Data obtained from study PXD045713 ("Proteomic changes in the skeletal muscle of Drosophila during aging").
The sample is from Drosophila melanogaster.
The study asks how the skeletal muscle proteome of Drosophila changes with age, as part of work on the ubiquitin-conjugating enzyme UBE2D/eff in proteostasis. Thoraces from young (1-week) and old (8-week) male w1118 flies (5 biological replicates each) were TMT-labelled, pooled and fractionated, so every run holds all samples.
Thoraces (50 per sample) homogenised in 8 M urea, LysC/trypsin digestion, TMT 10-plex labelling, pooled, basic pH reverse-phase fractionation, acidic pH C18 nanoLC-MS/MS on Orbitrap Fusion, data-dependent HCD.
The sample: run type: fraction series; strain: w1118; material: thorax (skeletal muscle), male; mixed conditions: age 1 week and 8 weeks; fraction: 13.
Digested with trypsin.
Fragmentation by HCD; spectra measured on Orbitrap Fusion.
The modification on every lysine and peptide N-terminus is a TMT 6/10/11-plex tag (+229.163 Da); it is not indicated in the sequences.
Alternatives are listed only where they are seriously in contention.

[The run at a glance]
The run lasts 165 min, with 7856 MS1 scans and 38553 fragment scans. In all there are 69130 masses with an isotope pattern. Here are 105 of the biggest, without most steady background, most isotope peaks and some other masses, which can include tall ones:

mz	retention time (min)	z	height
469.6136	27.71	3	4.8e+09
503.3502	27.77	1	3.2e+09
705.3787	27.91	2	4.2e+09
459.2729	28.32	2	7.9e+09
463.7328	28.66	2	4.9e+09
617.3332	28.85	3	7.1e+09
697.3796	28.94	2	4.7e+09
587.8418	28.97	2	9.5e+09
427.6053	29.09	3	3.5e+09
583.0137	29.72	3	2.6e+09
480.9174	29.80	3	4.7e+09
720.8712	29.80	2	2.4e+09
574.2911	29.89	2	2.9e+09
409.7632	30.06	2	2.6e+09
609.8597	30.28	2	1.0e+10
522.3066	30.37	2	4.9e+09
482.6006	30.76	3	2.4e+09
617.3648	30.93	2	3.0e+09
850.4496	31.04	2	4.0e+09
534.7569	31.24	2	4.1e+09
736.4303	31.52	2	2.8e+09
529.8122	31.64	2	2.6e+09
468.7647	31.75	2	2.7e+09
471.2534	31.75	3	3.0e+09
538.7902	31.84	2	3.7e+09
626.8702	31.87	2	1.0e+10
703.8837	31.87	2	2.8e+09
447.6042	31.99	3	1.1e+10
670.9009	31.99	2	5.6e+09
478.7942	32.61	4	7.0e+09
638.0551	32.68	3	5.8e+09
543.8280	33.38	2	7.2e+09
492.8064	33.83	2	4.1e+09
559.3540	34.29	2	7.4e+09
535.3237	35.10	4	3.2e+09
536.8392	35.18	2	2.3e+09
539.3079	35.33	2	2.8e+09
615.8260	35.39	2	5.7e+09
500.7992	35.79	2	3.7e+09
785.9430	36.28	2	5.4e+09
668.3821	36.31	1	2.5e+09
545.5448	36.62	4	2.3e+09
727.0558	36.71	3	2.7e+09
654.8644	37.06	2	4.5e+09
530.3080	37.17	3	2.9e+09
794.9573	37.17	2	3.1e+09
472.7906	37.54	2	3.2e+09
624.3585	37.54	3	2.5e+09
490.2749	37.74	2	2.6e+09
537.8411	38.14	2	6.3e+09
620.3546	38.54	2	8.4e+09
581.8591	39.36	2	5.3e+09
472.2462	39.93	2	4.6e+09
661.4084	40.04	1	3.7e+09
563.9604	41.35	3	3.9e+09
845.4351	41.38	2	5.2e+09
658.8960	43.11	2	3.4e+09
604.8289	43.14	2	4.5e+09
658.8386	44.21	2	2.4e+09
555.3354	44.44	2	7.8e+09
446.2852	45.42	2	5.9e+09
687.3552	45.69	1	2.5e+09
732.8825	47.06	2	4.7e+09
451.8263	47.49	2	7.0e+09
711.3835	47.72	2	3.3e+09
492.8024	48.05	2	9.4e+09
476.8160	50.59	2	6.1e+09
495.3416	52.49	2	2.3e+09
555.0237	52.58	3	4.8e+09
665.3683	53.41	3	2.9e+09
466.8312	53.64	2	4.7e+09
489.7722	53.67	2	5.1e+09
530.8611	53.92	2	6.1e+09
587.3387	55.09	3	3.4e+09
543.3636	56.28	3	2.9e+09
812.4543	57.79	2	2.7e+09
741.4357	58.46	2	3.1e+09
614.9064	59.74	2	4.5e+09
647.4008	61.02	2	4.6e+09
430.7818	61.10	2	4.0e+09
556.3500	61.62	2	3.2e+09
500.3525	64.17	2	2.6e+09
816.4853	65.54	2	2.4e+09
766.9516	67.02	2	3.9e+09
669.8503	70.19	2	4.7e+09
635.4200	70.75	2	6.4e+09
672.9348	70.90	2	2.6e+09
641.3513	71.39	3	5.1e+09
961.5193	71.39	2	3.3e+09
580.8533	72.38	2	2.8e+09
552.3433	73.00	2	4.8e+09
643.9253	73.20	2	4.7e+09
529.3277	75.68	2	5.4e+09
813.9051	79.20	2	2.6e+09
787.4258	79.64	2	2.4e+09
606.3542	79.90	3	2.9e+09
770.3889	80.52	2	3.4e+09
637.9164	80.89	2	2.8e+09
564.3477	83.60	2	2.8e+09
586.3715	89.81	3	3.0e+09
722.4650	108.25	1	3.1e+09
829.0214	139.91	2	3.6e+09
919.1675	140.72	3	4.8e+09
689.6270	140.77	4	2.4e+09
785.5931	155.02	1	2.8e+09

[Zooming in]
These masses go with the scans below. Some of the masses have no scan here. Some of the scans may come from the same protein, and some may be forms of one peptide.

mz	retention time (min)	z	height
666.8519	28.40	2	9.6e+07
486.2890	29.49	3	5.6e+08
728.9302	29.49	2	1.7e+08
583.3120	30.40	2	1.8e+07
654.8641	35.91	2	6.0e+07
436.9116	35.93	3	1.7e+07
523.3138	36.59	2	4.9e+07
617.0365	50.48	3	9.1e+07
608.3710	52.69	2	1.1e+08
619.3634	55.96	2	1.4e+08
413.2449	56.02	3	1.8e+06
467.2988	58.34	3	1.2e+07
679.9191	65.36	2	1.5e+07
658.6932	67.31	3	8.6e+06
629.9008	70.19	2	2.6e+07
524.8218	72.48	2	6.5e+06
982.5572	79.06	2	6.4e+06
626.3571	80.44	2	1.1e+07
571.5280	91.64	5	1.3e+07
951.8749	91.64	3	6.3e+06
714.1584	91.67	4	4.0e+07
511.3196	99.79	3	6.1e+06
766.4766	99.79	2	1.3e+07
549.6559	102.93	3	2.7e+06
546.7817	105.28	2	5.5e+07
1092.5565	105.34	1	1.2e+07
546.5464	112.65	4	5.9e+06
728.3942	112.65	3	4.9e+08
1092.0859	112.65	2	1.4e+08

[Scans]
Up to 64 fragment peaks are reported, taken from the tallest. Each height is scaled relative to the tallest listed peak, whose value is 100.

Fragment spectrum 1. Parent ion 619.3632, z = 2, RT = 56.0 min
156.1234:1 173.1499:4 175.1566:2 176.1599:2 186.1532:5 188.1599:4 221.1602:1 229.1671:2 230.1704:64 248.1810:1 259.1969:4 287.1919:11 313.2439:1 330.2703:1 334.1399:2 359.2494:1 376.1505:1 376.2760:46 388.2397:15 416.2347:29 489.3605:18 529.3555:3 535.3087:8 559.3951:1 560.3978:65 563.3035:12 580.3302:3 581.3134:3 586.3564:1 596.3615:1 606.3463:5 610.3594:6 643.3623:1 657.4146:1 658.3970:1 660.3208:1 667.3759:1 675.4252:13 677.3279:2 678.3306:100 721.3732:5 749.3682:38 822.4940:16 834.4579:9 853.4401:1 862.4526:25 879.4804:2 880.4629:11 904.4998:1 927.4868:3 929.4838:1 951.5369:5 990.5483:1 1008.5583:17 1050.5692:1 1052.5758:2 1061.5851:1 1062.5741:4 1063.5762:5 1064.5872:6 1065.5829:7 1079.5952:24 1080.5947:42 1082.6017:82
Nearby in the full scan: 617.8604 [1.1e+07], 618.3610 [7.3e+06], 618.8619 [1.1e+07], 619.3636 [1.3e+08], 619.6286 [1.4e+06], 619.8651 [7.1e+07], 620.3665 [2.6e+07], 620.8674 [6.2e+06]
Assigned peaks:
| m/z | ion |
|---|---|
| 376.2760 | y1 |
| 489.3605 | y2 |
| 560.3978 | y3 |
| 675.4252 | y4 |
| 822.4940 | y5 |
| 951.5369 | y6 |
| 287.1919 | b1 |
| 416.2347 | b2 |
| 563.3035 | b3 |
| 678.3306 | b4 |
| 749.3682 | b5 |
| 862.4526 | b6 |
| 359.2494 | y1-NH3 |
| 657.4146 | y4-H2O |
| 658.3970 | y4-NH3 |
| 660.3208 | b4-H2O |
| 259.1969 | a1 |
| 388.2397 | a2 |
| 535.3087 | a3 |
| 721.3732 | a5 |
| 834.4579 | a6 |
| 610.3594 | precursor-H2O 2+ |
| 334.1399 | internal FDA |
| 230.1704 | intact tag |
Suggested sequence: GEFDALK
Confidence: very strong, 99%
Source protein: Carbonic anhydrase (CAH7, Q9VH26)

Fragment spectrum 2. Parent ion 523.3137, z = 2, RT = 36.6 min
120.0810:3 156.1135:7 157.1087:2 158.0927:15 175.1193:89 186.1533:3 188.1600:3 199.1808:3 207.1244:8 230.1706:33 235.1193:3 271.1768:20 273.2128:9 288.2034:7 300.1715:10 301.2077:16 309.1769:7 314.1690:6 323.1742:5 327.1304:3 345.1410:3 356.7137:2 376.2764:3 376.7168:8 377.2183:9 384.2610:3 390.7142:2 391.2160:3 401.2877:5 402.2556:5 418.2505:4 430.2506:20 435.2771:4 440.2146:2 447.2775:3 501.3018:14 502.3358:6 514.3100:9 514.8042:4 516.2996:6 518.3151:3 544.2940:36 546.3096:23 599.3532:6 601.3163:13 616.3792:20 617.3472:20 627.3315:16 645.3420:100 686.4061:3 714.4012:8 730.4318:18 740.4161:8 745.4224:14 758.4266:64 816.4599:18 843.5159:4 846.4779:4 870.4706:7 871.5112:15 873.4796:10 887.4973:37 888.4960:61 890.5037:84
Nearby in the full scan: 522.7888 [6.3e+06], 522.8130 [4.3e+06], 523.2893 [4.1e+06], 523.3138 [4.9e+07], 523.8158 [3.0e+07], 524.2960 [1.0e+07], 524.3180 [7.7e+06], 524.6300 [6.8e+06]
Assigned peaks:
| m/z | ion |
|---|---|
| 175.1193 | y1 |
| 288.2034 | y2 |
| 401.2877 | y3 |
| 502.3358 | y4 |
| 616.3792 | y5 |
| 745.4224 | y6 |
| 301.2077 | b1 |
| 430.2506 | b2 |
| 544.2940 | b3 |
| 645.3420 | b4 |
| 758.4266 | b5 |
| 871.5112 | b6 |
| 157.1087 | y1-H2O |
| 158.0927 | y1-NH3 |
| 271.1768 | y2-NH3 |
| 384.2610 | y3-NH3 |
| 599.3532 | y5-NH3 |
| 627.3315 | b4-H2O |
| 740.4161 | b5-H2O |
| 273.2128 | a1 |
| 402.2556 | a2 |
| 516.2996 | a3 |
| 617.3472 | a4 |
| 730.4318 | a5 |
| 843.5159 | a6 |
| 514.3100 | precursor-H2O 2+ |
| 514.8042 | precursor-NH3 2+ |
| 327.1304 | internal ENT-H2O |
| 345.1410 | internal ENT |
| 230.1706 | intact tag |
Suggested sequence: AENTLLR
Confidence: strong, 95%
Source protein: FXNA-like protease (CG9416-PA, Q8MT48)

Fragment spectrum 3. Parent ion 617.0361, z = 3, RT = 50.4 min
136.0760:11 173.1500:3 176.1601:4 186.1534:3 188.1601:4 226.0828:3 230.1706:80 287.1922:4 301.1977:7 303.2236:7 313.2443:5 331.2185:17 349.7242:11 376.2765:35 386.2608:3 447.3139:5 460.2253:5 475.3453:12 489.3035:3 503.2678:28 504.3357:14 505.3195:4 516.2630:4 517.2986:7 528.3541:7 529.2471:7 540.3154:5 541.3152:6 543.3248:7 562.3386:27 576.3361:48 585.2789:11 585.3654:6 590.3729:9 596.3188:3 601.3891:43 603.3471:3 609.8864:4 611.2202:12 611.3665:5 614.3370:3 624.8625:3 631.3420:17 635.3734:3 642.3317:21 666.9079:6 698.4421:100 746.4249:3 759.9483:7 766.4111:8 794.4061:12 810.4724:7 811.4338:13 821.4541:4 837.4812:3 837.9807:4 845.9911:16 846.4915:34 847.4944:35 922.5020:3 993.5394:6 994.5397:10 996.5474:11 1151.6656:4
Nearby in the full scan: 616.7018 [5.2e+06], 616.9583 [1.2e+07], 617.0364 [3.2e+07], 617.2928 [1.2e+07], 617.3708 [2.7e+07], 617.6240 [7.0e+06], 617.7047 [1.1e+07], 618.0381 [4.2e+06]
Assigned peaks:
| m/z | ion |
|---|---|
| 376.2765 | y1 |
| 447.3139 | y2 |
| 504.3357 | y3 |
| 601.3891 | y4 |
| 301.1977 | y4 2+ |
| 698.4421 | y5 |
| 349.7242 | y5 2+ |
| 528.3541 | y6 2+ |
| 609.8864 | y7 2+ |
| 666.9079 | y8 2+ |
| 759.9483 | y9 2+ |
| 331.2185 | b1 |
| 517.2986 | b2 |
| 631.3420 | b3 |
| 794.4061 | b4 |
| 1151.6656 | b5 |
| 576.3361 | b5 2+ |
| 624.8625 | b6 2+ |
| 303.2236 | a1 |
| 489.3035 | a2 |
| 603.3471 | a3 |
| 766.4111 | a4 |
| 611.3665 | precursor-NH3 3+ |
| 635.3734 | internal NYK |
| 821.4541 | internal WNYK |
| 136.0760 | imm Y |
| 230.1706 | intact tag |
Suggested sequence: TWNYKPPGAK
Confidence: very strong, 99%
Source protein: RE51958p (CG6045, Q86NS1)

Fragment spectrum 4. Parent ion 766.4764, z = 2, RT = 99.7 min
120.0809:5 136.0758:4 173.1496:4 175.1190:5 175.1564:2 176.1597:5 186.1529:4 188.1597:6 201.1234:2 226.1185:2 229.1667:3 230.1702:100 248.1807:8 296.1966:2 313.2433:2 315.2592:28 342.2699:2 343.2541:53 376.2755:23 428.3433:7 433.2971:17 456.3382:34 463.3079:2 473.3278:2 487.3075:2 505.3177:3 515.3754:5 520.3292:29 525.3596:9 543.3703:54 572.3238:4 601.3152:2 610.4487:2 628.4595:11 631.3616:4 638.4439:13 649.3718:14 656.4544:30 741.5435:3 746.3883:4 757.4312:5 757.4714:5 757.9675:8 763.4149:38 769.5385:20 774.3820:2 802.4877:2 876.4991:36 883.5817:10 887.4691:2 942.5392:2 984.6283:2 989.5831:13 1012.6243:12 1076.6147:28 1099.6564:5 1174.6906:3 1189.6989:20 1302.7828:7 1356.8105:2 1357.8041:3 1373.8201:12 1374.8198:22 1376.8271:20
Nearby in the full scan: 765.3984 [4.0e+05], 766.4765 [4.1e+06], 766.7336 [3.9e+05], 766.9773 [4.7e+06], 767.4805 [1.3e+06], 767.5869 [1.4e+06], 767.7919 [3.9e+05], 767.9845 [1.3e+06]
Assigned peaks:
| m/z | ion |
|---|---|
| 376.2755 | y1 |
| 433.2971 | y2 |
| 520.3292 | y3 |
| 649.3718 | y4 |
| 763.4149 | y5 |
| 876.4991 | y6 |
| 989.5831 | y7 |
| 1076.6147 | y8 |
| 1189.6989 | y9 |
| 343.2541 | b1 |
| 456.3382 | b2 |
| 543.3703 | b3 |
| 656.4544 | b4 |
| 769.5385 | b5 |
| 883.5817 | b6 |
| 1012.6243 | b7 |
| 1099.6564 | b8 |
| 631.3616 | y4-H2O |
| 746.3883 | y5-NH3 |
| 525.3596 | b3-H2O |
| 638.4439 | b4-H2O |
| 315.2592 | a1 |
| 428.3433 | a2 |
| 515.3754 | a3 |
| 628.4595 | a4 |
| 741.5435 | a5 |
| 984.6283 | a7 |
| 757.4714 | precursor-H2O 2+ |
| 757.9675 | precursor-NH3 2+ |
| 201.1234 | internal LS |
| 230.1702 | intact tag |
Suggested sequence: LLSIINESGK
Confidence: very strong, 99%
Source protein: MIP05841p (Tdc2, A1Z6N4)

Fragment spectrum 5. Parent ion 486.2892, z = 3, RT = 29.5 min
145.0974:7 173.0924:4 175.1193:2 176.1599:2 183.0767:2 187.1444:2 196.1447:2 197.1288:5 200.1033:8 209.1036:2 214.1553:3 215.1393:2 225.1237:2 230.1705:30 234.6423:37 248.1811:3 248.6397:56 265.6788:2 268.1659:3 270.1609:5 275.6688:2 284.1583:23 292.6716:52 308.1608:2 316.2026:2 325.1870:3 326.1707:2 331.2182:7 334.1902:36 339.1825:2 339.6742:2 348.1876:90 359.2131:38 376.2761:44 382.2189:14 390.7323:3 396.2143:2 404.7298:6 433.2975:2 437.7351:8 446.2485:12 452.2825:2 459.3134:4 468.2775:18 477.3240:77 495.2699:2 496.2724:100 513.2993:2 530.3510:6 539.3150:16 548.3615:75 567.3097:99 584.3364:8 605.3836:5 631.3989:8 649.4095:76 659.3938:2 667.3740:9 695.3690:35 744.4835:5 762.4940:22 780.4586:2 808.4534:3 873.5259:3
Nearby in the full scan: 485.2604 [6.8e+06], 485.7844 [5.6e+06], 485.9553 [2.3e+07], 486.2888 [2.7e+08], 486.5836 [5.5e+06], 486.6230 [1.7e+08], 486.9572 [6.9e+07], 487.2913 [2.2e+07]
Assigned peaks:
| m/z | ion |
|---|---|
| 376.2761 | y1 |
| 477.3240 | y2 |
| 548.3615 | y3 |
| 649.4095 | y4 |
| 762.4940 | y5 |
| 359.2131 | b1 |
| 496.2724 | b2 |
| 248.6397 | b2 2+ |
| 567.3097 | b3 |
| 284.1583 | b3 2+ |
| 695.3690 | b4 |
| 348.1876 | b4 2+ |
| 808.4534 | b5 |
| 404.7298 | b5 2+ |
| 459.3134 | y2-H2O |
| 530.3510 | y3-H2O |
| 265.6788 | y3-H2O 2+ |
| 631.3989 | y4-H2O |
| 316.2026 | y4-H2O 2+ |
| 744.4835 | y5-H2O |
| 873.5259 | y6-NH3 |
| 339.1825 | b4-H2O 2+ |
| 339.6742 | b4-NH3 2+ |
| 396.2143 | b5-NH3 2+ |
| 446.2485 | b6-H2O 2+ |
| 331.2182 | a1 |
| 468.2775 | a2 |
| 539.3150 | a3 |
| 667.3740 | a4 |
| 780.4586 | a5 |
| 145.0974 | internal TA-CO |
| 173.0924 | internal TA |
| 187.1444 | internal LT-CO |
| 197.1288 | internal LT-H2O |
| 200.1033 | internal AQ |
| 209.1036 | internal HA |
| 215.1393 | internal LT |
| 230.1705 | intact tag |
Suggested sequence: EHAQLTATK
Confidence: very strong, 99%
Source protein: RE51958p (CG6045, Q86NS1)

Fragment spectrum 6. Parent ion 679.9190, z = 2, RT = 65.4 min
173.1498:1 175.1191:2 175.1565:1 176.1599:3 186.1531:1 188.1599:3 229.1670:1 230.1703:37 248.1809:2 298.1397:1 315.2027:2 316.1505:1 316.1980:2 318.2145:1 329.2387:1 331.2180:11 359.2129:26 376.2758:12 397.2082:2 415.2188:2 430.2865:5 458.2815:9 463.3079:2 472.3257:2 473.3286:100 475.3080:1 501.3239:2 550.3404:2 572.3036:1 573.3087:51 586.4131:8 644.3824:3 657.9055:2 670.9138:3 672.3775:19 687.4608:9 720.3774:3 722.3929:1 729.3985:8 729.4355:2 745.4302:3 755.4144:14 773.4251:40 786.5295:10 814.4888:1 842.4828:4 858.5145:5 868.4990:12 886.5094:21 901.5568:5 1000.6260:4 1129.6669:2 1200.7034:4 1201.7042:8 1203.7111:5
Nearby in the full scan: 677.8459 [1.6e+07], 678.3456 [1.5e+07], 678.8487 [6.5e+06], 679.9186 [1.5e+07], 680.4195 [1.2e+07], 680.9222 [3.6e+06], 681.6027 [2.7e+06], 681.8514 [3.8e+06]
Assigned peaks:
| m/z | ion |
|---|---|
| 376.2758 | y1 |
| 473.3286 | y2 |
| 586.4131 | y3 |
| 687.4608 | y4 |
| 786.5295 | y5 |
| 901.5568 | y6 |
| 1000.6260 | y7 |
| 359.2129 | b1 |
| 458.2815 | b2 |
| 573.3087 | b3 |
| 672.3775 | b4 |
| 773.4251 | b5 |
| 886.5094 | b6 |
| 755.4144 | b5-H2O |
| 868.4990 | b6-H2O |
| 331.2180 | a1 |
| 430.2865 | a2 |
| 644.3824 | a4 |
| 745.4302 | a5 |
| 858.5145 | a6 |
| 670.9138 | precursor-H2O 2+ |
| 298.1397 | internal DVT-H2O |
| 316.1505 | internal DVT |
| 415.2188 | internal VDVT |
| 230.1703 | intact tag |
Suggested sequence: EVDVTIPK
Confidence: very strong, 99%
Source protein: GH18514p (Spn47C, Q7K508)

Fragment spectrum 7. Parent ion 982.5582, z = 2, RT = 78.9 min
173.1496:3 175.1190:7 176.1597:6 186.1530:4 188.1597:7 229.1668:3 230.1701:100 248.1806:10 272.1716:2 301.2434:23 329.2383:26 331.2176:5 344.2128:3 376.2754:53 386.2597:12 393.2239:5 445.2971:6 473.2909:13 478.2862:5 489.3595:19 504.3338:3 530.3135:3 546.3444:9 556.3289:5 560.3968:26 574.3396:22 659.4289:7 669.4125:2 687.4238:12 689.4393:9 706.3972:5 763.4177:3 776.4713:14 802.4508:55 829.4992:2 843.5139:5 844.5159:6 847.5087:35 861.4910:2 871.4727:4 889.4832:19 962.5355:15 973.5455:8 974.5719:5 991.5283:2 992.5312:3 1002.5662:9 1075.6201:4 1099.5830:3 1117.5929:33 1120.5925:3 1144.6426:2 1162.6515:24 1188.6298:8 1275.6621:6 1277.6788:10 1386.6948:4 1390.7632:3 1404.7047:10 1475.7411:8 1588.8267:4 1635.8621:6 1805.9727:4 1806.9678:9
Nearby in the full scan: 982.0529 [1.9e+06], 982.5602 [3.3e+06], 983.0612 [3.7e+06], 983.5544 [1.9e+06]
Assigned peaks:
| m/z | ion |
|---|---|
| 376.2754 | y1 |
| 489.3595 | y2 |
| 560.3968 | y3 |
| 689.4393 | y4 |
| 776.4713 | y5 |
| 847.5087 | y6 |
| 962.5355 | y7 |
| 1075.6201 | y8 |
| 1162.6515 | y9 |
| 1277.6788 | y10 |
| 1390.7632 | y11 |
| 1635.8621 | y14 |
| 329.2383 | b1 |
| 386.2597 | b2 |
| 473.2909 | b3 |
| 574.3396 | b4 |
| 687.4238 | b5 |
| 802.4508 | b6 |
| 889.4832 | b7 |
| 1002.5662 | b8 |
| 1117.5929 | b9 |
| 1188.6298 | b10 |
| 1275.6621 | b11 |
| 1404.7047 | b12 |
| 1475.7411 | b13 |
| 1588.8267 | b14 |
| 829.4992 | y6-H2O |
| 1144.6426 | y9-H2O |
| 556.3289 | b4-H2O |
| 669.4125 | b5-H2O |
| 871.4727 | b7-H2O |
| 1099.5830 | b9-H2O |
| 1386.6948 | b12-H2O |
| 301.2434 | a1 |
| 445.2971 | a3 |
| 546.3444 | a4 |
| 659.4289 | a5 |
| 861.4910 | a7 |
| 974.5719 | a8 |
| 973.5455 | precursor-H2O 2+ |
| 230.1701 | intact tag |
Suggested sequence: VGSTIDSIDASEALK
Confidence: strong, 90%
Source protein: RE51958p (CG6045, Q86NS1)

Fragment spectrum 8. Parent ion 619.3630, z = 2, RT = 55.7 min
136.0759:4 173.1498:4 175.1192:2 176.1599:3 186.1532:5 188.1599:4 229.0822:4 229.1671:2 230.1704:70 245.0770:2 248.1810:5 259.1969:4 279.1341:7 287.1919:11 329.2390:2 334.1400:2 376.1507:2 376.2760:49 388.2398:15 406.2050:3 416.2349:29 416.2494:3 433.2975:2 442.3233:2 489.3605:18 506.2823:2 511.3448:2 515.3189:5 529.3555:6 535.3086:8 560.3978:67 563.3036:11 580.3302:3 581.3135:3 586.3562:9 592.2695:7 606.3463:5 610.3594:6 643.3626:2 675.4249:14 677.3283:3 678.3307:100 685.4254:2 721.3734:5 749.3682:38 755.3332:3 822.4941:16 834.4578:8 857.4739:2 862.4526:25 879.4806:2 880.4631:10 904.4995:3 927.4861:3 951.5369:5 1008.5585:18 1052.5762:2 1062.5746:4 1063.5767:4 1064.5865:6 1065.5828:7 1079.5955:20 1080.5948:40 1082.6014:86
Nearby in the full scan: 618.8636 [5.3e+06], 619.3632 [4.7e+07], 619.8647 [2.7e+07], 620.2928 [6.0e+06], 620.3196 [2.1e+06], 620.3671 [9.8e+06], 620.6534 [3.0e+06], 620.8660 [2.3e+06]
Same precursor as scan 1 and at about the same time. The peaks in common include that scan's b5, b6, y1, y2, y3, y4, y5 and y6.
Assigned peaks:
| m/z | ion |
|---|---|
| 376.2760 | y1 |
| 489.3605 | y2 |
| 560.3978 | y3 |
| 675.4249 | y4 |
| 822.4941 | y5 |
| 951.5369 | y6 |
| 287.1919 | b1 |
| 416.2349 | b2 |
| 563.3036 | b3 |
| 678.3307 | b4 |
| 749.3682 | b5 |
| 862.4526 | b6 |
| 259.1969 | a1 |
| 388.2398 | a2 |
| 535.3086 | a3 |
| 721.3734 | a5 |
| 834.4578 | a6 |
| 610.3594 | precursor-H2O 2+ |
| 334.1400 | internal FDA |
| 230.1704 | intact tag |
Suggested sequence: GEFDALK
Confidence: very strong, 99%
Source protein: Carbonic anhydrase (CAH7, Q9VH26)

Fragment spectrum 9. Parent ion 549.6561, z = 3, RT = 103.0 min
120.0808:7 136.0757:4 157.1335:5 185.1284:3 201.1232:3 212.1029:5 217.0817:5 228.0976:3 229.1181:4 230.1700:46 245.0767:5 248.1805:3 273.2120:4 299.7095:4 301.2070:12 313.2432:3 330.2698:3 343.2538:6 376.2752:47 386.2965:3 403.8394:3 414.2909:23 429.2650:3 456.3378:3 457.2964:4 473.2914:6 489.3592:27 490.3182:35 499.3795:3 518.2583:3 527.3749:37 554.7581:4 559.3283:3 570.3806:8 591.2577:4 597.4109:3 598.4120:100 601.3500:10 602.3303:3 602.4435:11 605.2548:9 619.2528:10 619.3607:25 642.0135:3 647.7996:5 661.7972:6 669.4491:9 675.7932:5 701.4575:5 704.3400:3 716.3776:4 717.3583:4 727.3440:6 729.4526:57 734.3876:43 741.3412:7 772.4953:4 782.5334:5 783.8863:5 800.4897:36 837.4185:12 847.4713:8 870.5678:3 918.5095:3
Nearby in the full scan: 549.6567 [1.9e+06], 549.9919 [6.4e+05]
Assigned peaks:
| m/z | ion |
|---|---|
| 376.2752 | y1 |
| 490.3182 | y2 |
| 619.3607 | y3 |
| 734.3876 | y4 |
| 847.4713 | y5 |
| 918.5095 | y6 |
| 301.2070 | b1 |
| 414.2909 | b2 |
| 527.3749 | b3 |
| 598.4120 | b4 |
| 729.4526 | b5 |
| 800.4897 | b6 |
| 473.2914 | y2-NH3 |
| 601.3500 | y3-H2O |
| 602.3303 | y3-NH3 |
| 716.3776 | y4-H2O |
| 717.3583 | y4-NH3 |
| 273.2120 | a1 |
| 386.2965 | a2 |
| 499.3795 | a3 |
| 701.4575 | a5 |
| 772.4953 | a6 |
| 157.1335 | internal IA-CO |
| 185.1284 | internal IA |
| 201.1232 | internal LD-CO |
| 217.0817 | internal DE-CO |
| 229.1181 | internal LD |
| 245.0767 | internal DE |
| 230.1700 | intact tag |
Suggested sequence: ALIAMALDENK
Confidence: very strong, 99%
Source protein: Nuclear autoantigenic sperm protein homolog (Nasp, Q9I7K6)

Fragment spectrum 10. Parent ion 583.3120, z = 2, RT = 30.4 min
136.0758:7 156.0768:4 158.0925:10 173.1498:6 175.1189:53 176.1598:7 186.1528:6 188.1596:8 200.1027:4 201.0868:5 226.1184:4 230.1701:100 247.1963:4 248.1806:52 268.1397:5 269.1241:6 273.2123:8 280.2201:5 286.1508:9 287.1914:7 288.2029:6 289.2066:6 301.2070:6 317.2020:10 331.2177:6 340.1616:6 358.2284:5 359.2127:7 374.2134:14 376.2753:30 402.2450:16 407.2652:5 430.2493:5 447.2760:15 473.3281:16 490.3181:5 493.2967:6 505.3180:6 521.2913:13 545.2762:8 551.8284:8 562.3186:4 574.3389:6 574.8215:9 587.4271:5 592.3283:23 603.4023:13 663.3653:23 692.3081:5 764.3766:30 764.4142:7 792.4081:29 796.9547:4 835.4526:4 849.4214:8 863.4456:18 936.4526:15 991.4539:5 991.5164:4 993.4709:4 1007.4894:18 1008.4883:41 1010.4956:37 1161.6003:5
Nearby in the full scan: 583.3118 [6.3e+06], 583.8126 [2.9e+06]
Assigned peaks:
| m/z | ion |
|---|---|
| 175.1189 | y1 |
| 374.2134 | y3 |
| 849.4214 | y8 |
| 317.2020 | b1 |
| 521.2913 | b3 |
| 592.3283 | b4 |
| 663.3653 | b5 |
| 792.4081 | b6 |
| 863.4456 | b7 |
| 158.0925 | y1-NH3 |
| 286.1508 | y2-NH3 |
| 289.2066 | a1 |
| 493.2967 | a3 |
| 764.4142 | a6 |
| 835.4526 | a7 |
| 230.1701 | intact tag |
Suggested sequence: SGFAAEAQR
Confidence: very strong, 99%
Source protein: Transgelin (Chd64, Q9VZI1)

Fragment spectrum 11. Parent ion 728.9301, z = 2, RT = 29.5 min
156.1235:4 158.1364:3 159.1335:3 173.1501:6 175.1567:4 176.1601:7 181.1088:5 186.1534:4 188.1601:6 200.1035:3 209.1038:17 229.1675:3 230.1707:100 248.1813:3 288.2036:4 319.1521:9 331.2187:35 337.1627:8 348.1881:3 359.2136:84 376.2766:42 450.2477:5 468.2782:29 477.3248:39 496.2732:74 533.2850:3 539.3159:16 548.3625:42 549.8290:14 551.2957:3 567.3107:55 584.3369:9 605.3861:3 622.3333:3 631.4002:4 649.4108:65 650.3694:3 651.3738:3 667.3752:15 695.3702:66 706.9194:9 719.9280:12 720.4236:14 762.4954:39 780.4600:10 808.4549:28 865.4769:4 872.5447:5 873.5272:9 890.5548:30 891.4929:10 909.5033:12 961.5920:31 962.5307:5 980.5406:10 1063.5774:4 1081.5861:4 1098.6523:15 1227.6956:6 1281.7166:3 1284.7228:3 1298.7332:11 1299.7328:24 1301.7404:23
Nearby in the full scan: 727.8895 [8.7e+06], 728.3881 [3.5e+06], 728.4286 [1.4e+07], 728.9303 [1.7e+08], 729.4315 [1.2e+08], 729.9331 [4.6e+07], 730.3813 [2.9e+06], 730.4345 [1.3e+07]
Same neutral mass as scan 5, in a different charge state and at about the same time. Shared peaks include scan 5's b4, b4 2+, b5, y1, y2, y3, y4 and y5.
Assigned peaks:
| m/z | ion |
|---|---|
| 376.2766 | y1 |
| 477.3248 | y2 |
| 548.3625 | y3 |
| 649.4108 | y4 |
| 762.4954 | y5 |
| 890.5548 | y6 |
| 961.5920 | y7 |
| 1098.6523 | y8 |
| 549.8290 | y8 2+ |
| 359.2136 | b1 |
| 496.2732 | b2 |
| 567.3107 | b3 |
| 695.3702 | b4 |
| 348.1881 | b4 2+ |
| 808.4549 | b5 |
| 909.5033 | b6 |
| 980.5406 | b7 |
| 1081.5861 | b8 |
| 631.4002 | y4-H2O |
| 872.5447 | y6-H2O |
| 873.5272 | y6-NH3 |
| 891.4929 | b6-H2O |
| 962.5307 | b7-H2O |
| 1063.5774 | b8-H2O |
| 331.2187 | a1 |
| 468.2782 | a2 |
| 539.3159 | a3 |
| 667.3752 | a4 |
| 780.4600 | a5 |
| 719.9280 | precursor-H2O 2+ |
| 720.4236 | precursor-NH3 2+ |
| 181.1088 | internal HA-CO |
| 200.1035 | internal AQ |
| 209.1038 | internal HA |
| 337.1627 | internal HAQ |
| 450.2477 | internal HAQL |
| 230.1707 | intact tag |
Suggested sequence: EHAQLTATK
Confidence: very strong, 99%
Source protein: RE51958p (CG6045, Q86NS1)

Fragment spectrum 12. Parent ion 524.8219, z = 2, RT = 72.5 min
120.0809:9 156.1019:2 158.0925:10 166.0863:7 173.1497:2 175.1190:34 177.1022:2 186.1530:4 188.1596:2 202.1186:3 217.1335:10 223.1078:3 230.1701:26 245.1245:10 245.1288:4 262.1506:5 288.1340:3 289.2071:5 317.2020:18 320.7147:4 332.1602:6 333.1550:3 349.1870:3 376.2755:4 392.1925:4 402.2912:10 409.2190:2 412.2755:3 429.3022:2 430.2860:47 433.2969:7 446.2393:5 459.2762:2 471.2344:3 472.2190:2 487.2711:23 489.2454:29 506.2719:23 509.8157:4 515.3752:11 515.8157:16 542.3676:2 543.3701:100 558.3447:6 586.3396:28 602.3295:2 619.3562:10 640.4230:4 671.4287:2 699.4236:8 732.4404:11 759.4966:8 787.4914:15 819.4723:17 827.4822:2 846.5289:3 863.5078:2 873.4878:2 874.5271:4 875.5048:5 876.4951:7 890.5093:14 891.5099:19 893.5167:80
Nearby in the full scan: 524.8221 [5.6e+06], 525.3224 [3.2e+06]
Assigned peaks:
| m/z | ion |
|---|---|
| 175.1190 | y1 |
| 262.1506 | y2 |
| 409.2190 | y3 |
| 506.2719 | y4 |
| 619.3562 | y5 |
| 732.4404 | y6 |
| 317.2020 | b1 |
| 430.2860 | b2 |
| 543.3701 | b3 |
| 640.4230 | b4 |
| 787.4914 | b5 |
| 874.5271 | b6 |
| 158.0925 | y1-NH3 |
| 245.1245 | y2-NH3 |
| 392.1925 | y3-NH3 |
| 489.2454 | y4-NH3 |
| 602.3295 | y5-NH3 |
| 412.2755 | b2-H2O |
| 289.2071 | a1 |
| 402.2912 | a2 |
| 515.3752 | a3 |
| 759.4966 | a5 |
| 846.5289 | a6 |
| 515.8157 | precursor-H2O 2+ |
| 217.1335 | internal PF-CO |
| 245.1288 | internal PF |
| 332.1602 | internal PFS |
| 120.0809 | imm F |
| 230.1701 | intact tag |
Suggested sequence: SLLPFSR
Confidence: very strong, 99%
Source protein: Fatty acyl-CoA reductase (anon-WO0140519.58, Q9VG86)

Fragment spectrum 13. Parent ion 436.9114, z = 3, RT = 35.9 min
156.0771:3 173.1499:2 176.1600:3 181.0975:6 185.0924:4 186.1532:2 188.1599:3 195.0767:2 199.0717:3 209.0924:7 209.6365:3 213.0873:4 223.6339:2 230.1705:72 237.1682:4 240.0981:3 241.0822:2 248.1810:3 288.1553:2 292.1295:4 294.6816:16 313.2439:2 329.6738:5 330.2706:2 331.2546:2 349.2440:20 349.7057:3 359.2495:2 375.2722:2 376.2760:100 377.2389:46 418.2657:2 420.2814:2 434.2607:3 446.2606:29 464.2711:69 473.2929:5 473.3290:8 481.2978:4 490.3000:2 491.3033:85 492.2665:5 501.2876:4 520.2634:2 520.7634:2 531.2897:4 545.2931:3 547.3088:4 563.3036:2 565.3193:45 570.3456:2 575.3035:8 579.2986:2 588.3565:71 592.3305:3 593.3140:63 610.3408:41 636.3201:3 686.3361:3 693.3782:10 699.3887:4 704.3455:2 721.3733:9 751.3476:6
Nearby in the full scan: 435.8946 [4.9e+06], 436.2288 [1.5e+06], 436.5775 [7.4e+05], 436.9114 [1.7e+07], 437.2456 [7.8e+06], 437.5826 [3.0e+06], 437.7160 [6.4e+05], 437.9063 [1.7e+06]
Assigned peaks:
| m/z | ion |
|---|---|
| 376.2760 | y1 |
| 491.3033 | y2 |
| 588.3565 | y3 |
| 294.6816 | y3 2+ |
| 377.2389 | b1 |
| 464.2711 | b2 |
| 593.3140 | b3 |
| 721.3733 | b4 |
| 359.2495 | y1-NH3 |
| 473.2929 | y2-H2O |
| 570.3456 | y3-H2O |
| 699.3887 | y4-NH3 |
| 349.7057 | y4-H2O 2+ |
| 446.2606 | b2-H2O |
| 575.3035 | b3-H2O |
| 704.3455 | b4-NH3 |
| 349.2440 | a1 |
| 565.3193 | a3 |
| 693.3782 | a4 |
| 185.0924 | internal PD-CO |
| 213.0873 | internal PD |
| 230.1705 | intact tag |
Suggested sequence: FSEQPDK
Confidence: very strong, 98%
Source protein: RE51958p (CG6045, Q86NS1)

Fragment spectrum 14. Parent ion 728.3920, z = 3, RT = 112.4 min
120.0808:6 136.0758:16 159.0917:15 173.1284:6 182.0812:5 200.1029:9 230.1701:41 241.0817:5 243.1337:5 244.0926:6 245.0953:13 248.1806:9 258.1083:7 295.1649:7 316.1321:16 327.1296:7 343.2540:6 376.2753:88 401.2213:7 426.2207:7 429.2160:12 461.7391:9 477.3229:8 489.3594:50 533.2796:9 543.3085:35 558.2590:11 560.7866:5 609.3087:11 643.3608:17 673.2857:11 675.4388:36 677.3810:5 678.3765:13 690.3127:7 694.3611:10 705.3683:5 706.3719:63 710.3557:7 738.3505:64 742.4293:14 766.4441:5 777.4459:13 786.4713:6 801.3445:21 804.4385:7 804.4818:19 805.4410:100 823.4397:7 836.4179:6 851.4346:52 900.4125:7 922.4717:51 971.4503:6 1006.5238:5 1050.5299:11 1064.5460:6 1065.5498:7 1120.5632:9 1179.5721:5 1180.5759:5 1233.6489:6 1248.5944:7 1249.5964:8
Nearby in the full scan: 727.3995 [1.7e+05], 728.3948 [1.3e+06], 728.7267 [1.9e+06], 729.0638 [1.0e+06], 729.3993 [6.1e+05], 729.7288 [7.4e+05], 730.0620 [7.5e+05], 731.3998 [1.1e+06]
Assigned peaks:
| m/z | ion |
|---|---|
| 376.2753 | y1 |
| 489.3594 | y2 |
| 675.4388 | y3 |
| 804.4818 | y4 |
| 609.3087 | b3 |
| 738.3505 | b4 |
| 851.4346 | b5 |
| 922.4717 | b6 |
| 1050.5299 | b7 |
| 1179.5721 | b8 |
| 786.4713 | y4-H2O |
| 1248.5944 | b9-H2O |
| 710.3557 | a4 |
| 823.4397 | a5 |
| 200.1029 | internal AQ |
| 243.1337 | internal EL |
| 258.1083 | internal QE |
| 429.2160 | internal LEW |
| 136.0758 | imm Y |
| 159.0917 | imm W |
| 230.1701 | intact tag |
| 1180.5759 | b8 M+1 |
| 1249.5964 | b9-H2O M+1 |
Suggested sequence: YSEELAQESLEWIK
Confidence: very strong, 99%
Source protein: Transgelin (Chd64, Q9VZI1)
Likely co-fragmented peptide: TTFDLDAALGLEDDTK (3+), giving y2 477.3229, b4 694.3611, y5 836.4179, y7 1006.5238, b8 1064.5460

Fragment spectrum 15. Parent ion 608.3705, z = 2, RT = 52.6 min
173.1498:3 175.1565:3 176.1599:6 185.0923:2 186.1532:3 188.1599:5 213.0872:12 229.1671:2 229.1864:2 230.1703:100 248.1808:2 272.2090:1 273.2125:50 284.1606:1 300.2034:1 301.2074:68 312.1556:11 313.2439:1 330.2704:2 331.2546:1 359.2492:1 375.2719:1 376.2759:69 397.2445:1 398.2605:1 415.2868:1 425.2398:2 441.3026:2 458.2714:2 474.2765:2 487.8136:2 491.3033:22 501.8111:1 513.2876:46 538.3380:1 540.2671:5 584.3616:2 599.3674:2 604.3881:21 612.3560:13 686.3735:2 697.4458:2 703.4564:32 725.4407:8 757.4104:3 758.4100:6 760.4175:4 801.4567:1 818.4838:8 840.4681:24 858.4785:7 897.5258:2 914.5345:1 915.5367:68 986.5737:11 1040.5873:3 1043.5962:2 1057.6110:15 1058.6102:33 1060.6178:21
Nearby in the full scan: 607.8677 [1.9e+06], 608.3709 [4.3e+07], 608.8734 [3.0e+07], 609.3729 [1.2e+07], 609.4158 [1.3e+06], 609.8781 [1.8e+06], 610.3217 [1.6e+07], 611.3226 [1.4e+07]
Assigned peaks:
| m/z | ion |
|---|---|
| 376.2759 | y1 |
| 491.3033 | y2 |
| 604.3881 | y3 |
| 703.4564 | y4 |
| 818.4838 | y5 |
| 915.5367 | y6 |
| 458.2714 | y6 2+ |
| 301.2074 | b1 |
| 398.2605 | b2 |
| 513.2876 | b3 |
| 612.3560 | b4 |
| 725.4407 | b5 |
| 840.4681 | b6 |
| 359.2492 | y1-NH3 |
| 474.2765 | y2-NH3 |
| 801.4567 | y5-NH3 |
| 897.5258 | y6-H2O |
| 273.2125 | a1 |
| 584.3616 | a4 |
| 697.4458 | a5 |
| 599.3674 | precursor-H2O 2+ |
| 185.0923 | internal PD-CO |
| 213.0872 | internal PD |
| 312.1556 | internal PDV |
| 425.2398 | internal PDVL |
| 540.2671 | internal PDVLD |
| 230.1703 | intact tag |
Suggested sequence: APDVLDK
Confidence: very strong, 99%
Source protein: Complex I intermediate-associated protein 30, mitochondrial (NdufAF1, Q9VAI1)

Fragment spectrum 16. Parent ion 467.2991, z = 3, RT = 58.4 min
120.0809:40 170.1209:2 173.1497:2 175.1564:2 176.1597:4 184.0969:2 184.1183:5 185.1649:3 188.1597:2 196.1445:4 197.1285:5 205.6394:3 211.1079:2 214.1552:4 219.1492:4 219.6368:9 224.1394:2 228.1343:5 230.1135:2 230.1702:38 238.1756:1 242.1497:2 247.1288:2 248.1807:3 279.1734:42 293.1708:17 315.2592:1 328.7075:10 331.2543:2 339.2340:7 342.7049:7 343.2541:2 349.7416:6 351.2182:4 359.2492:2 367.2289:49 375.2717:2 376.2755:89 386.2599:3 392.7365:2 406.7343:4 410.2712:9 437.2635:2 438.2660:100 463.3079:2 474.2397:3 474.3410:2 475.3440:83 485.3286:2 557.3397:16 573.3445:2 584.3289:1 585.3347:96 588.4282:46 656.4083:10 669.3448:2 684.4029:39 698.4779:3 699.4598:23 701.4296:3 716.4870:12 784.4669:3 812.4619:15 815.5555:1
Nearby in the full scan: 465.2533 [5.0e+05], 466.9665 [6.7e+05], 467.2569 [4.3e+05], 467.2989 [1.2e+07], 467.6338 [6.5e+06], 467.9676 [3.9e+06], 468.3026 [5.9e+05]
Assigned peaks:
| m/z | ion |
|---|---|
| 376.2755 | y1 |
| 475.3440 | y2 |
| 238.1756 | y2 2+ |
| 588.4282 | y3 |
| 716.4870 | y4 |
| 815.5555 | y5 |
| 367.2289 | b1 |
| 184.1183 | b1 2+ |
| 438.2660 | b2 |
| 219.6368 | b2 2+ |
| 585.3347 | b3 |
| 293.1708 | b3 2+ |
| 684.4029 | b4 |
| 342.7049 | b4 2+ |
| 812.4619 | b5 |
| 406.7343 | b5 2+ |
| 359.2492 | y1-NH3 |
| 698.4779 | y4-H2O |
| 699.4598 | y4-NH3 |
| 339.2340 | a1 |
| 410.2712 | a2 |
| 557.3397 | a3 |
| 656.4083 | a4 |
| 784.4669 | a5 |
| 214.1552 | internal QL-CO |
| 228.1343 | internal VQ |
| 242.1497 | internal QL |
| 120.0809 | imm F |
| 230.1702 | intact tag |
Suggested sequence: HAFVQLVK
Confidence: very strong, 99%
Source protein: THO complex subunit 2 (tho2, E2QCS8)

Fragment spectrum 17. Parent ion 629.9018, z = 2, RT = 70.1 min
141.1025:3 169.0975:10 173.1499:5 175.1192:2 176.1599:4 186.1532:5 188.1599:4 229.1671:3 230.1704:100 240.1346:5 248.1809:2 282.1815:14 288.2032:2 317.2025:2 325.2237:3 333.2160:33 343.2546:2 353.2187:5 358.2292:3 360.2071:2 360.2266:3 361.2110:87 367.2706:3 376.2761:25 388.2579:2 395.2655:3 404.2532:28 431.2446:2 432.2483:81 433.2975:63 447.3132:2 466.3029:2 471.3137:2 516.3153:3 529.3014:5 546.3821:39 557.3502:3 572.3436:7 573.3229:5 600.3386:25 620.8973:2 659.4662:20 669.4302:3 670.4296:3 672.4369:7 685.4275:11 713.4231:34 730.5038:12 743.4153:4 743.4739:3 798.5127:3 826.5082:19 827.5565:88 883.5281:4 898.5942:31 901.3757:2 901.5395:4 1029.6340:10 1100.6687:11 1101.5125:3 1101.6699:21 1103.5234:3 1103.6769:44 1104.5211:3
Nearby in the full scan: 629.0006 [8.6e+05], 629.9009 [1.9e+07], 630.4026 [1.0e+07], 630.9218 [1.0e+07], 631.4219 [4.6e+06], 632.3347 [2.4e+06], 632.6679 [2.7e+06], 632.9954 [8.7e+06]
Assigned peaks:
| m/z | ion |
|---|---|
| 376.2761 | y1 |
| 433.2975 | y2 |
| 546.3821 | y3 |
| 659.4662 | y4 |
| 730.5038 | y5 |
| 827.5565 | y6 |
| 898.5942 | y7 |
| 361.2110 | b1 |
| 432.2483 | b2 |
| 529.3014 | b3 |
| 600.3386 | b4 |
| 713.4231 | b5 |
| 826.5082 | b6 |
| 883.5281 | b7 |
| 333.2160 | a1 |
| 404.2532 | a2 |
| 572.3436 | a4 |
| 685.4275 | a5 |
| 798.5127 | a6 |
| 620.8973 | precursor-H2O 2+ |
| 141.1025 | internal AP-CO |
| 169.0975 | internal AP |
| 240.1346 | internal APA |
| 282.1815 | internal PAL |
| 353.2187 | internal APAL |
| 395.2655 | internal PALI |
| 230.1704 | intact tag |
Suggested sequence: MAPALIGK
Confidence: very strong, 99%
Source protein: Fatty acyl-CoA reductase (anon-WO0140519.58, Q9VG86)

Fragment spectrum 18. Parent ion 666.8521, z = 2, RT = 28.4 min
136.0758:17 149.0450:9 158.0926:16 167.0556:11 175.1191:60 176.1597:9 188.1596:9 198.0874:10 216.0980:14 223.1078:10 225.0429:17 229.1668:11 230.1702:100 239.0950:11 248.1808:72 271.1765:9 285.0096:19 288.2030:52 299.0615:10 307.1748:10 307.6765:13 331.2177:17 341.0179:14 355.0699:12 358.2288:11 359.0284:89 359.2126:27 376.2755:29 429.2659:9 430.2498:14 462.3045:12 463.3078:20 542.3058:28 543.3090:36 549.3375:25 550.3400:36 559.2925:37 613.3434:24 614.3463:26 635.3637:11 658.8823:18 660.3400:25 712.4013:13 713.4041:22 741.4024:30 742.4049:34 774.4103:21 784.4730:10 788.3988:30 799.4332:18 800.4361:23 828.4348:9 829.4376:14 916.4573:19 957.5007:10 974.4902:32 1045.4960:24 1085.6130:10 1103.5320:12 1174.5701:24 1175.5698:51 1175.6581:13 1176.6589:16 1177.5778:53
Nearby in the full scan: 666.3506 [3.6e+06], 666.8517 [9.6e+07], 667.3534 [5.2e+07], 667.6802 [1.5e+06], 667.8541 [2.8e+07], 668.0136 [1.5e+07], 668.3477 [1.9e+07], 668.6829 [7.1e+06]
Assigned peaks:
| m/z | ion |
|---|---|
| 175.1191 | y1 |
| 288.2030 | y2 |
| 774.4103 | y6 |
| 974.4902 | y8 |
| 359.2126 | b1 |
| 430.2498 | b2 |
| 559.2925 | b3 |
| 660.3400 | b4 |
| 788.3988 | b5 |
| 916.4573 | b6 |
| 1045.4960 | b7 |
| 158.0926 | y1-NH3 |
| 271.1765 | y2-NH3 |
| 331.2177 | a1 |
| 230.1702 | intact tag |
Suggested sequence: EAETQQEIR
Confidence: very strong, 99%
Source protein: IP04672p (CG13513, Q4V6L7)

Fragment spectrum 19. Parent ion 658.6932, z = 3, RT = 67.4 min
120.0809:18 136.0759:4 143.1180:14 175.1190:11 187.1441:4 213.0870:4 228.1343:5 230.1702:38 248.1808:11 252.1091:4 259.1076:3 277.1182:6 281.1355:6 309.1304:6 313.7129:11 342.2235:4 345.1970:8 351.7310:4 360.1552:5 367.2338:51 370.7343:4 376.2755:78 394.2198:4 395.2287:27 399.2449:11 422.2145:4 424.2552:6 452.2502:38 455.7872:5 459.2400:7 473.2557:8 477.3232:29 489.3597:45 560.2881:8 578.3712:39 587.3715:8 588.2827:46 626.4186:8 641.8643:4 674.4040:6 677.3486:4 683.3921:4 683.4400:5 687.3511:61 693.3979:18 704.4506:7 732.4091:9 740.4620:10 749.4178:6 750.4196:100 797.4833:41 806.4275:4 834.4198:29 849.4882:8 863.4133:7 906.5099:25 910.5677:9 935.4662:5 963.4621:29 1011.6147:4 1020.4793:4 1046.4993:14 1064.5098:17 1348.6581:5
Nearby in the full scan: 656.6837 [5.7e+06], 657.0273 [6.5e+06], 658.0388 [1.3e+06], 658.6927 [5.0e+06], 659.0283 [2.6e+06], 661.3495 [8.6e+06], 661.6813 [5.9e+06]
Assigned peaks:
| m/z | ion |
|---|---|
| 376.2755 | y1 |
| 489.3597 | y2 |
| 626.4186 | y3 |
| 313.7129 | y3 2+ |
| 683.4400 | y4 |
| 342.2235 | y4 2+ |
| 740.4620 | y5 |
| 370.7343 | y5 2+ |
| 797.4833 | y6 |
| 399.2449 | y6 2+ |
| 910.5677 | y7 |
| 455.7872 | y7 2+ |
| 1011.6147 | y8 |
| 345.1970 | b1 |
| 459.2400 | b2 |
| 588.2827 | b3 |
| 687.3511 | b4 |
| 834.4198 | b5 |
| 963.4621 | b6 |
| 1064.5098 | b7 |
| 1348.6581 | b11 |
| 749.4178 | y12-H2O 2+ |
| 1046.4993 | b7-H2O |
| 560.2881 | a3 |
| 806.4275 | a5 |
| 935.4662 | a6 |
| 228.1343 | internal IGG |
| 252.1091 | internal GGH |
| 259.1076 | internal FE-H2O |
| 277.1182 | internal FE |
| 309.1304 | internal GGGH |
| 120.0809 | imm F |
| 230.1702 | intact tag |
Suggested sequence: DNEVFETIGGGHIK
Confidence: very strong, 99%
Source protein: GH27705p (CG5758, Q8MSH1)

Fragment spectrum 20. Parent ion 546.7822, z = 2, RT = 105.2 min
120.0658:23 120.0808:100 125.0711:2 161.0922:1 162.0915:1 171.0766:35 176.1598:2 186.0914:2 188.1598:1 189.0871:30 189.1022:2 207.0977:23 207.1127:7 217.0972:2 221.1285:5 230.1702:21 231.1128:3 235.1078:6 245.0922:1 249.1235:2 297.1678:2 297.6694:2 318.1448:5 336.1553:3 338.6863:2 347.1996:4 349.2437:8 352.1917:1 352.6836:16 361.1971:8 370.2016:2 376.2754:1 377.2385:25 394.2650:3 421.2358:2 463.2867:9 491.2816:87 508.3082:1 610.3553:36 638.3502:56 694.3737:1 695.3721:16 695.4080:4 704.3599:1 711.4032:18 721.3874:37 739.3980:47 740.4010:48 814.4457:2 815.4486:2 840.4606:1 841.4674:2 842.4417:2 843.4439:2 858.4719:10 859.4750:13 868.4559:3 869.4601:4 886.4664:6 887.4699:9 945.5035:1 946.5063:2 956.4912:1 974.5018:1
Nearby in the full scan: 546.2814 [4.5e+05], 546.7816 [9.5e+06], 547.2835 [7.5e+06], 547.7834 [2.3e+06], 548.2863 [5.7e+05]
Assigned peaks:
| m/z | ion |
|---|---|
| 120.0658 | y1 |
| 207.0977 | y2 |
| 377.2385 | b1 |
| 491.2816 | b2 |
| 638.3502 | b3 |
| 739.3980 | b4 |
| 886.4664 | b5 |
| 189.0871 | y2-H2O |
| 336.1553 | y3-H2O |
| 721.3874 | b4-H2O |
| 868.4559 | b5-H2O |
| 349.2437 | a1 |
| 463.2867 | a2 |
| 610.3553 | a3 |
| 711.4032 | a4 |
| 858.4719 | a5 |
| 207.1127 | internal FS-CO |
| 217.0972 | internal FS-H2O |
| 221.1285 | internal FT-CO |
| 231.1128 | internal FT-H2O |
| 235.1078 | internal FS |
| 249.1235 | internal FT |
| 120.0808 | imm F |
| 230.1702 | intact tag |
Suggested sequence: FNFTFST
Confidence: very strong, 99%
Source protein: GM08326p (GstE8, Q8T8R2)

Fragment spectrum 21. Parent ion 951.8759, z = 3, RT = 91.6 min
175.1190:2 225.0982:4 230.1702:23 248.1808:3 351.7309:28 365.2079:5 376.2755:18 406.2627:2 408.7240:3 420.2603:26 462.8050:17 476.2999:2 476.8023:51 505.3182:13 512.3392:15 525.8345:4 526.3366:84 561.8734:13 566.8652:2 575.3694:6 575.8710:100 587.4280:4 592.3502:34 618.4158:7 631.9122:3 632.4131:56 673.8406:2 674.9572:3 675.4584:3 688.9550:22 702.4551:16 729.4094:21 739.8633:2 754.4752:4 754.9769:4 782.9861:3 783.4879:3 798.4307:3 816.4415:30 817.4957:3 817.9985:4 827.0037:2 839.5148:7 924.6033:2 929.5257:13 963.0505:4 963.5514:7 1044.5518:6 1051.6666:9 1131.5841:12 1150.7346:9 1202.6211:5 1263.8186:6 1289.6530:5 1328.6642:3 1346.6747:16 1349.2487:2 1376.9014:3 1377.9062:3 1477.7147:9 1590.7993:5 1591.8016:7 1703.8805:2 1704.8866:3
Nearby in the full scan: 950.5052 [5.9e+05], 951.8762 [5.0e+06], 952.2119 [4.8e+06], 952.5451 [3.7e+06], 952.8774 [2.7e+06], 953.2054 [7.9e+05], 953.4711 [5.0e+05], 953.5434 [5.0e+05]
Assigned peaks:
| m/z | ion |
|---|---|
| 376.2755 | y1 |
| 505.3182 | y2 |
| 592.3502 | y3 |
| 729.4094 | y4 |
| 365.2079 | y4 2+ |
| 816.4415 | y5 |
| 408.7240 | y5 2+ |
| 929.5257 | y6 |
| 1044.5518 | y7 |
| 1131.5841 | y8 |
| 1202.6211 | y9 |
| 1289.6530 | y10 |
| 1346.6747 | y11 |
| 673.8406 | y11 2+ |
| 1477.7147 | y12 |
| 1590.7993 | y13 |
| 1703.8805 | y14 |
| 587.4280 | b1 |
| 702.4551 | b2 |
| 351.7309 | b2 2+ |
| 839.5148 | b3 |
| 420.2603 | b3 2+ |
| 476.8023 | b4 2+ |
| 1051.6666 | b5 |
| 526.3366 | b5 2+ |
| 1150.7346 | b6 |
| 575.8710 | b6 2+ |
| 1263.8186 | b7 |
| 632.4131 | b7 2+ |
| 1376.9014 | b8 |
| 688.9550 | b8 2+ |
| 754.4752 | b9 2+ |
| 782.9861 | b10 2+ |
| 963.0505 | b14 2+ |
| 798.4307 | y5-H2O |
| 1328.6642 | y11-H2O |
| 566.8652 | b6-H2O 2+ |
| 817.4957 | b11-H2O 2+ |
| 225.0982 | internal SH |
| 230.1702 | intact tag |
| 754.9769 | b9 2+ M+1 |
| 783.4879 | b10 2+ M+1 |
| 817.9985 | b11-H2O 2+ M+1 |
| 963.5514 | b14 2+ M+1 |
| 1377.9062 | b8 M+1 |
| 1591.8016 | y13 M+1 |
| 1704.8866 | y14 M+1 |
Suggested sequence: KDHLVVILMGSASDISHSEK
Confidence: very strong, 99%
Source protein: Bifunctional phosphoribosylaminoimidazole carboxylase/phosphoribosylaminoimidazole succinocarboxamide synthetase (Paics, Q9I7S8)

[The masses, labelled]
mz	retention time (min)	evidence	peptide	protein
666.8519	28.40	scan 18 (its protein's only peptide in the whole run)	EAETQQEIR	IP04672p (Q4V6L7) (rests on one peptide)
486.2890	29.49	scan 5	EHAQLTATK	RE51958p (Q86NS1)
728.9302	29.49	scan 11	EHAQLTATK	RE51958p (Q86NS1)
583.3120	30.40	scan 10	SGFAAEAQR	Chd64
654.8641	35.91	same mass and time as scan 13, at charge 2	FSEQPDK	RE51958p (Q86NS1)
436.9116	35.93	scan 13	FSEQPDK	RE51958p (Q86NS1)
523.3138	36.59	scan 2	AENTLLR	FXNA-like protease (Q8MT48)
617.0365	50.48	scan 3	TWNYKPPGAK	RE51958p (Q86NS1)
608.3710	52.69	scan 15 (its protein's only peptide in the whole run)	APDVLDK	NdufAF1 (rests on one peptide)
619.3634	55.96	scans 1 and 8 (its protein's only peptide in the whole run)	GEFDALK	CAH7 (rests on one peptide)
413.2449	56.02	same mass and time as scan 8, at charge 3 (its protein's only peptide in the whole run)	GEFDALK	CAH7 (rests on one peptide)
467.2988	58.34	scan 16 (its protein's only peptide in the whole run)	HAFVQLVK	tho2 (rests on one peptide)
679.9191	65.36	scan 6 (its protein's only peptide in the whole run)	EVDVTIPK	Spn47C (rests on one peptide)
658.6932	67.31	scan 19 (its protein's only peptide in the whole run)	DNEVFETIGGGHIK	GH27705p (Q8MSH1) (rests on one peptide)
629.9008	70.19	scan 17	MAPALIGK	Fatty acyl-CoA reductase (Q9VG86)
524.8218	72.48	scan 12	SLLPFSR	Fatty acyl-CoA reductase (Q9VG86)
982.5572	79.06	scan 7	VGSTIDSIDASEALK	RE51958p (Q86NS1)
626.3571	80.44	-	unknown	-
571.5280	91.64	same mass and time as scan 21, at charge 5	KDHLVVILMGSASDISHSEK	Paics
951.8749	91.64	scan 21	KDHLVVILMGSASDISHSEK	Paics
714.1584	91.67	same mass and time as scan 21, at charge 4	KDHLVVILMGSASDISHSEK	Paics
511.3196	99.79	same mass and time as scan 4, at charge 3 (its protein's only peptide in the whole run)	LLSIINESGK	Tdc2 (rests on one peptide)
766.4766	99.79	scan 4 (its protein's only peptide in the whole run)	LLSIINESGK	Tdc2 (rests on one peptide)
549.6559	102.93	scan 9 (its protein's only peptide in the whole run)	ALIAMALDENK	Nasp (rests on one peptide)
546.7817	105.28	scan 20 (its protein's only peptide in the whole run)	FNFTFST	GstE8 (rests on one peptide)
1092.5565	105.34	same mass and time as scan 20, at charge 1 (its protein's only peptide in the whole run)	FNFTFST	GstE8 (rests on one peptide)
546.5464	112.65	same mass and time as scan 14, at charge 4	YSEELAQESLEWIK	Chd64
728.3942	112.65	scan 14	YSEELAQESLEWIK	Chd64
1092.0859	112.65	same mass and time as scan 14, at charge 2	YSEELAQESLEWIK	Chd64

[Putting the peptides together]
- Scans 3, 5, 7, 11 and 13: 4 peptides of RE51958p (CG6045, Q86NS1). These scans cover residues 31-39, 566-580, 686-692 and 1160-1169 of its 1254 residues.
- Scans 10 and 14: 2 peptides of Transgelin (Chd64, Q9VZI1). These scans cover residues 9-17 and 23-36 of its 188 residues.
- Scans 12 and 17: 2 peptides of Fatty acyl-CoA reductase (anon-WO0140519.58, Q9VG86). These scans cover residues 194-201 and 396-402 of its 501 residues.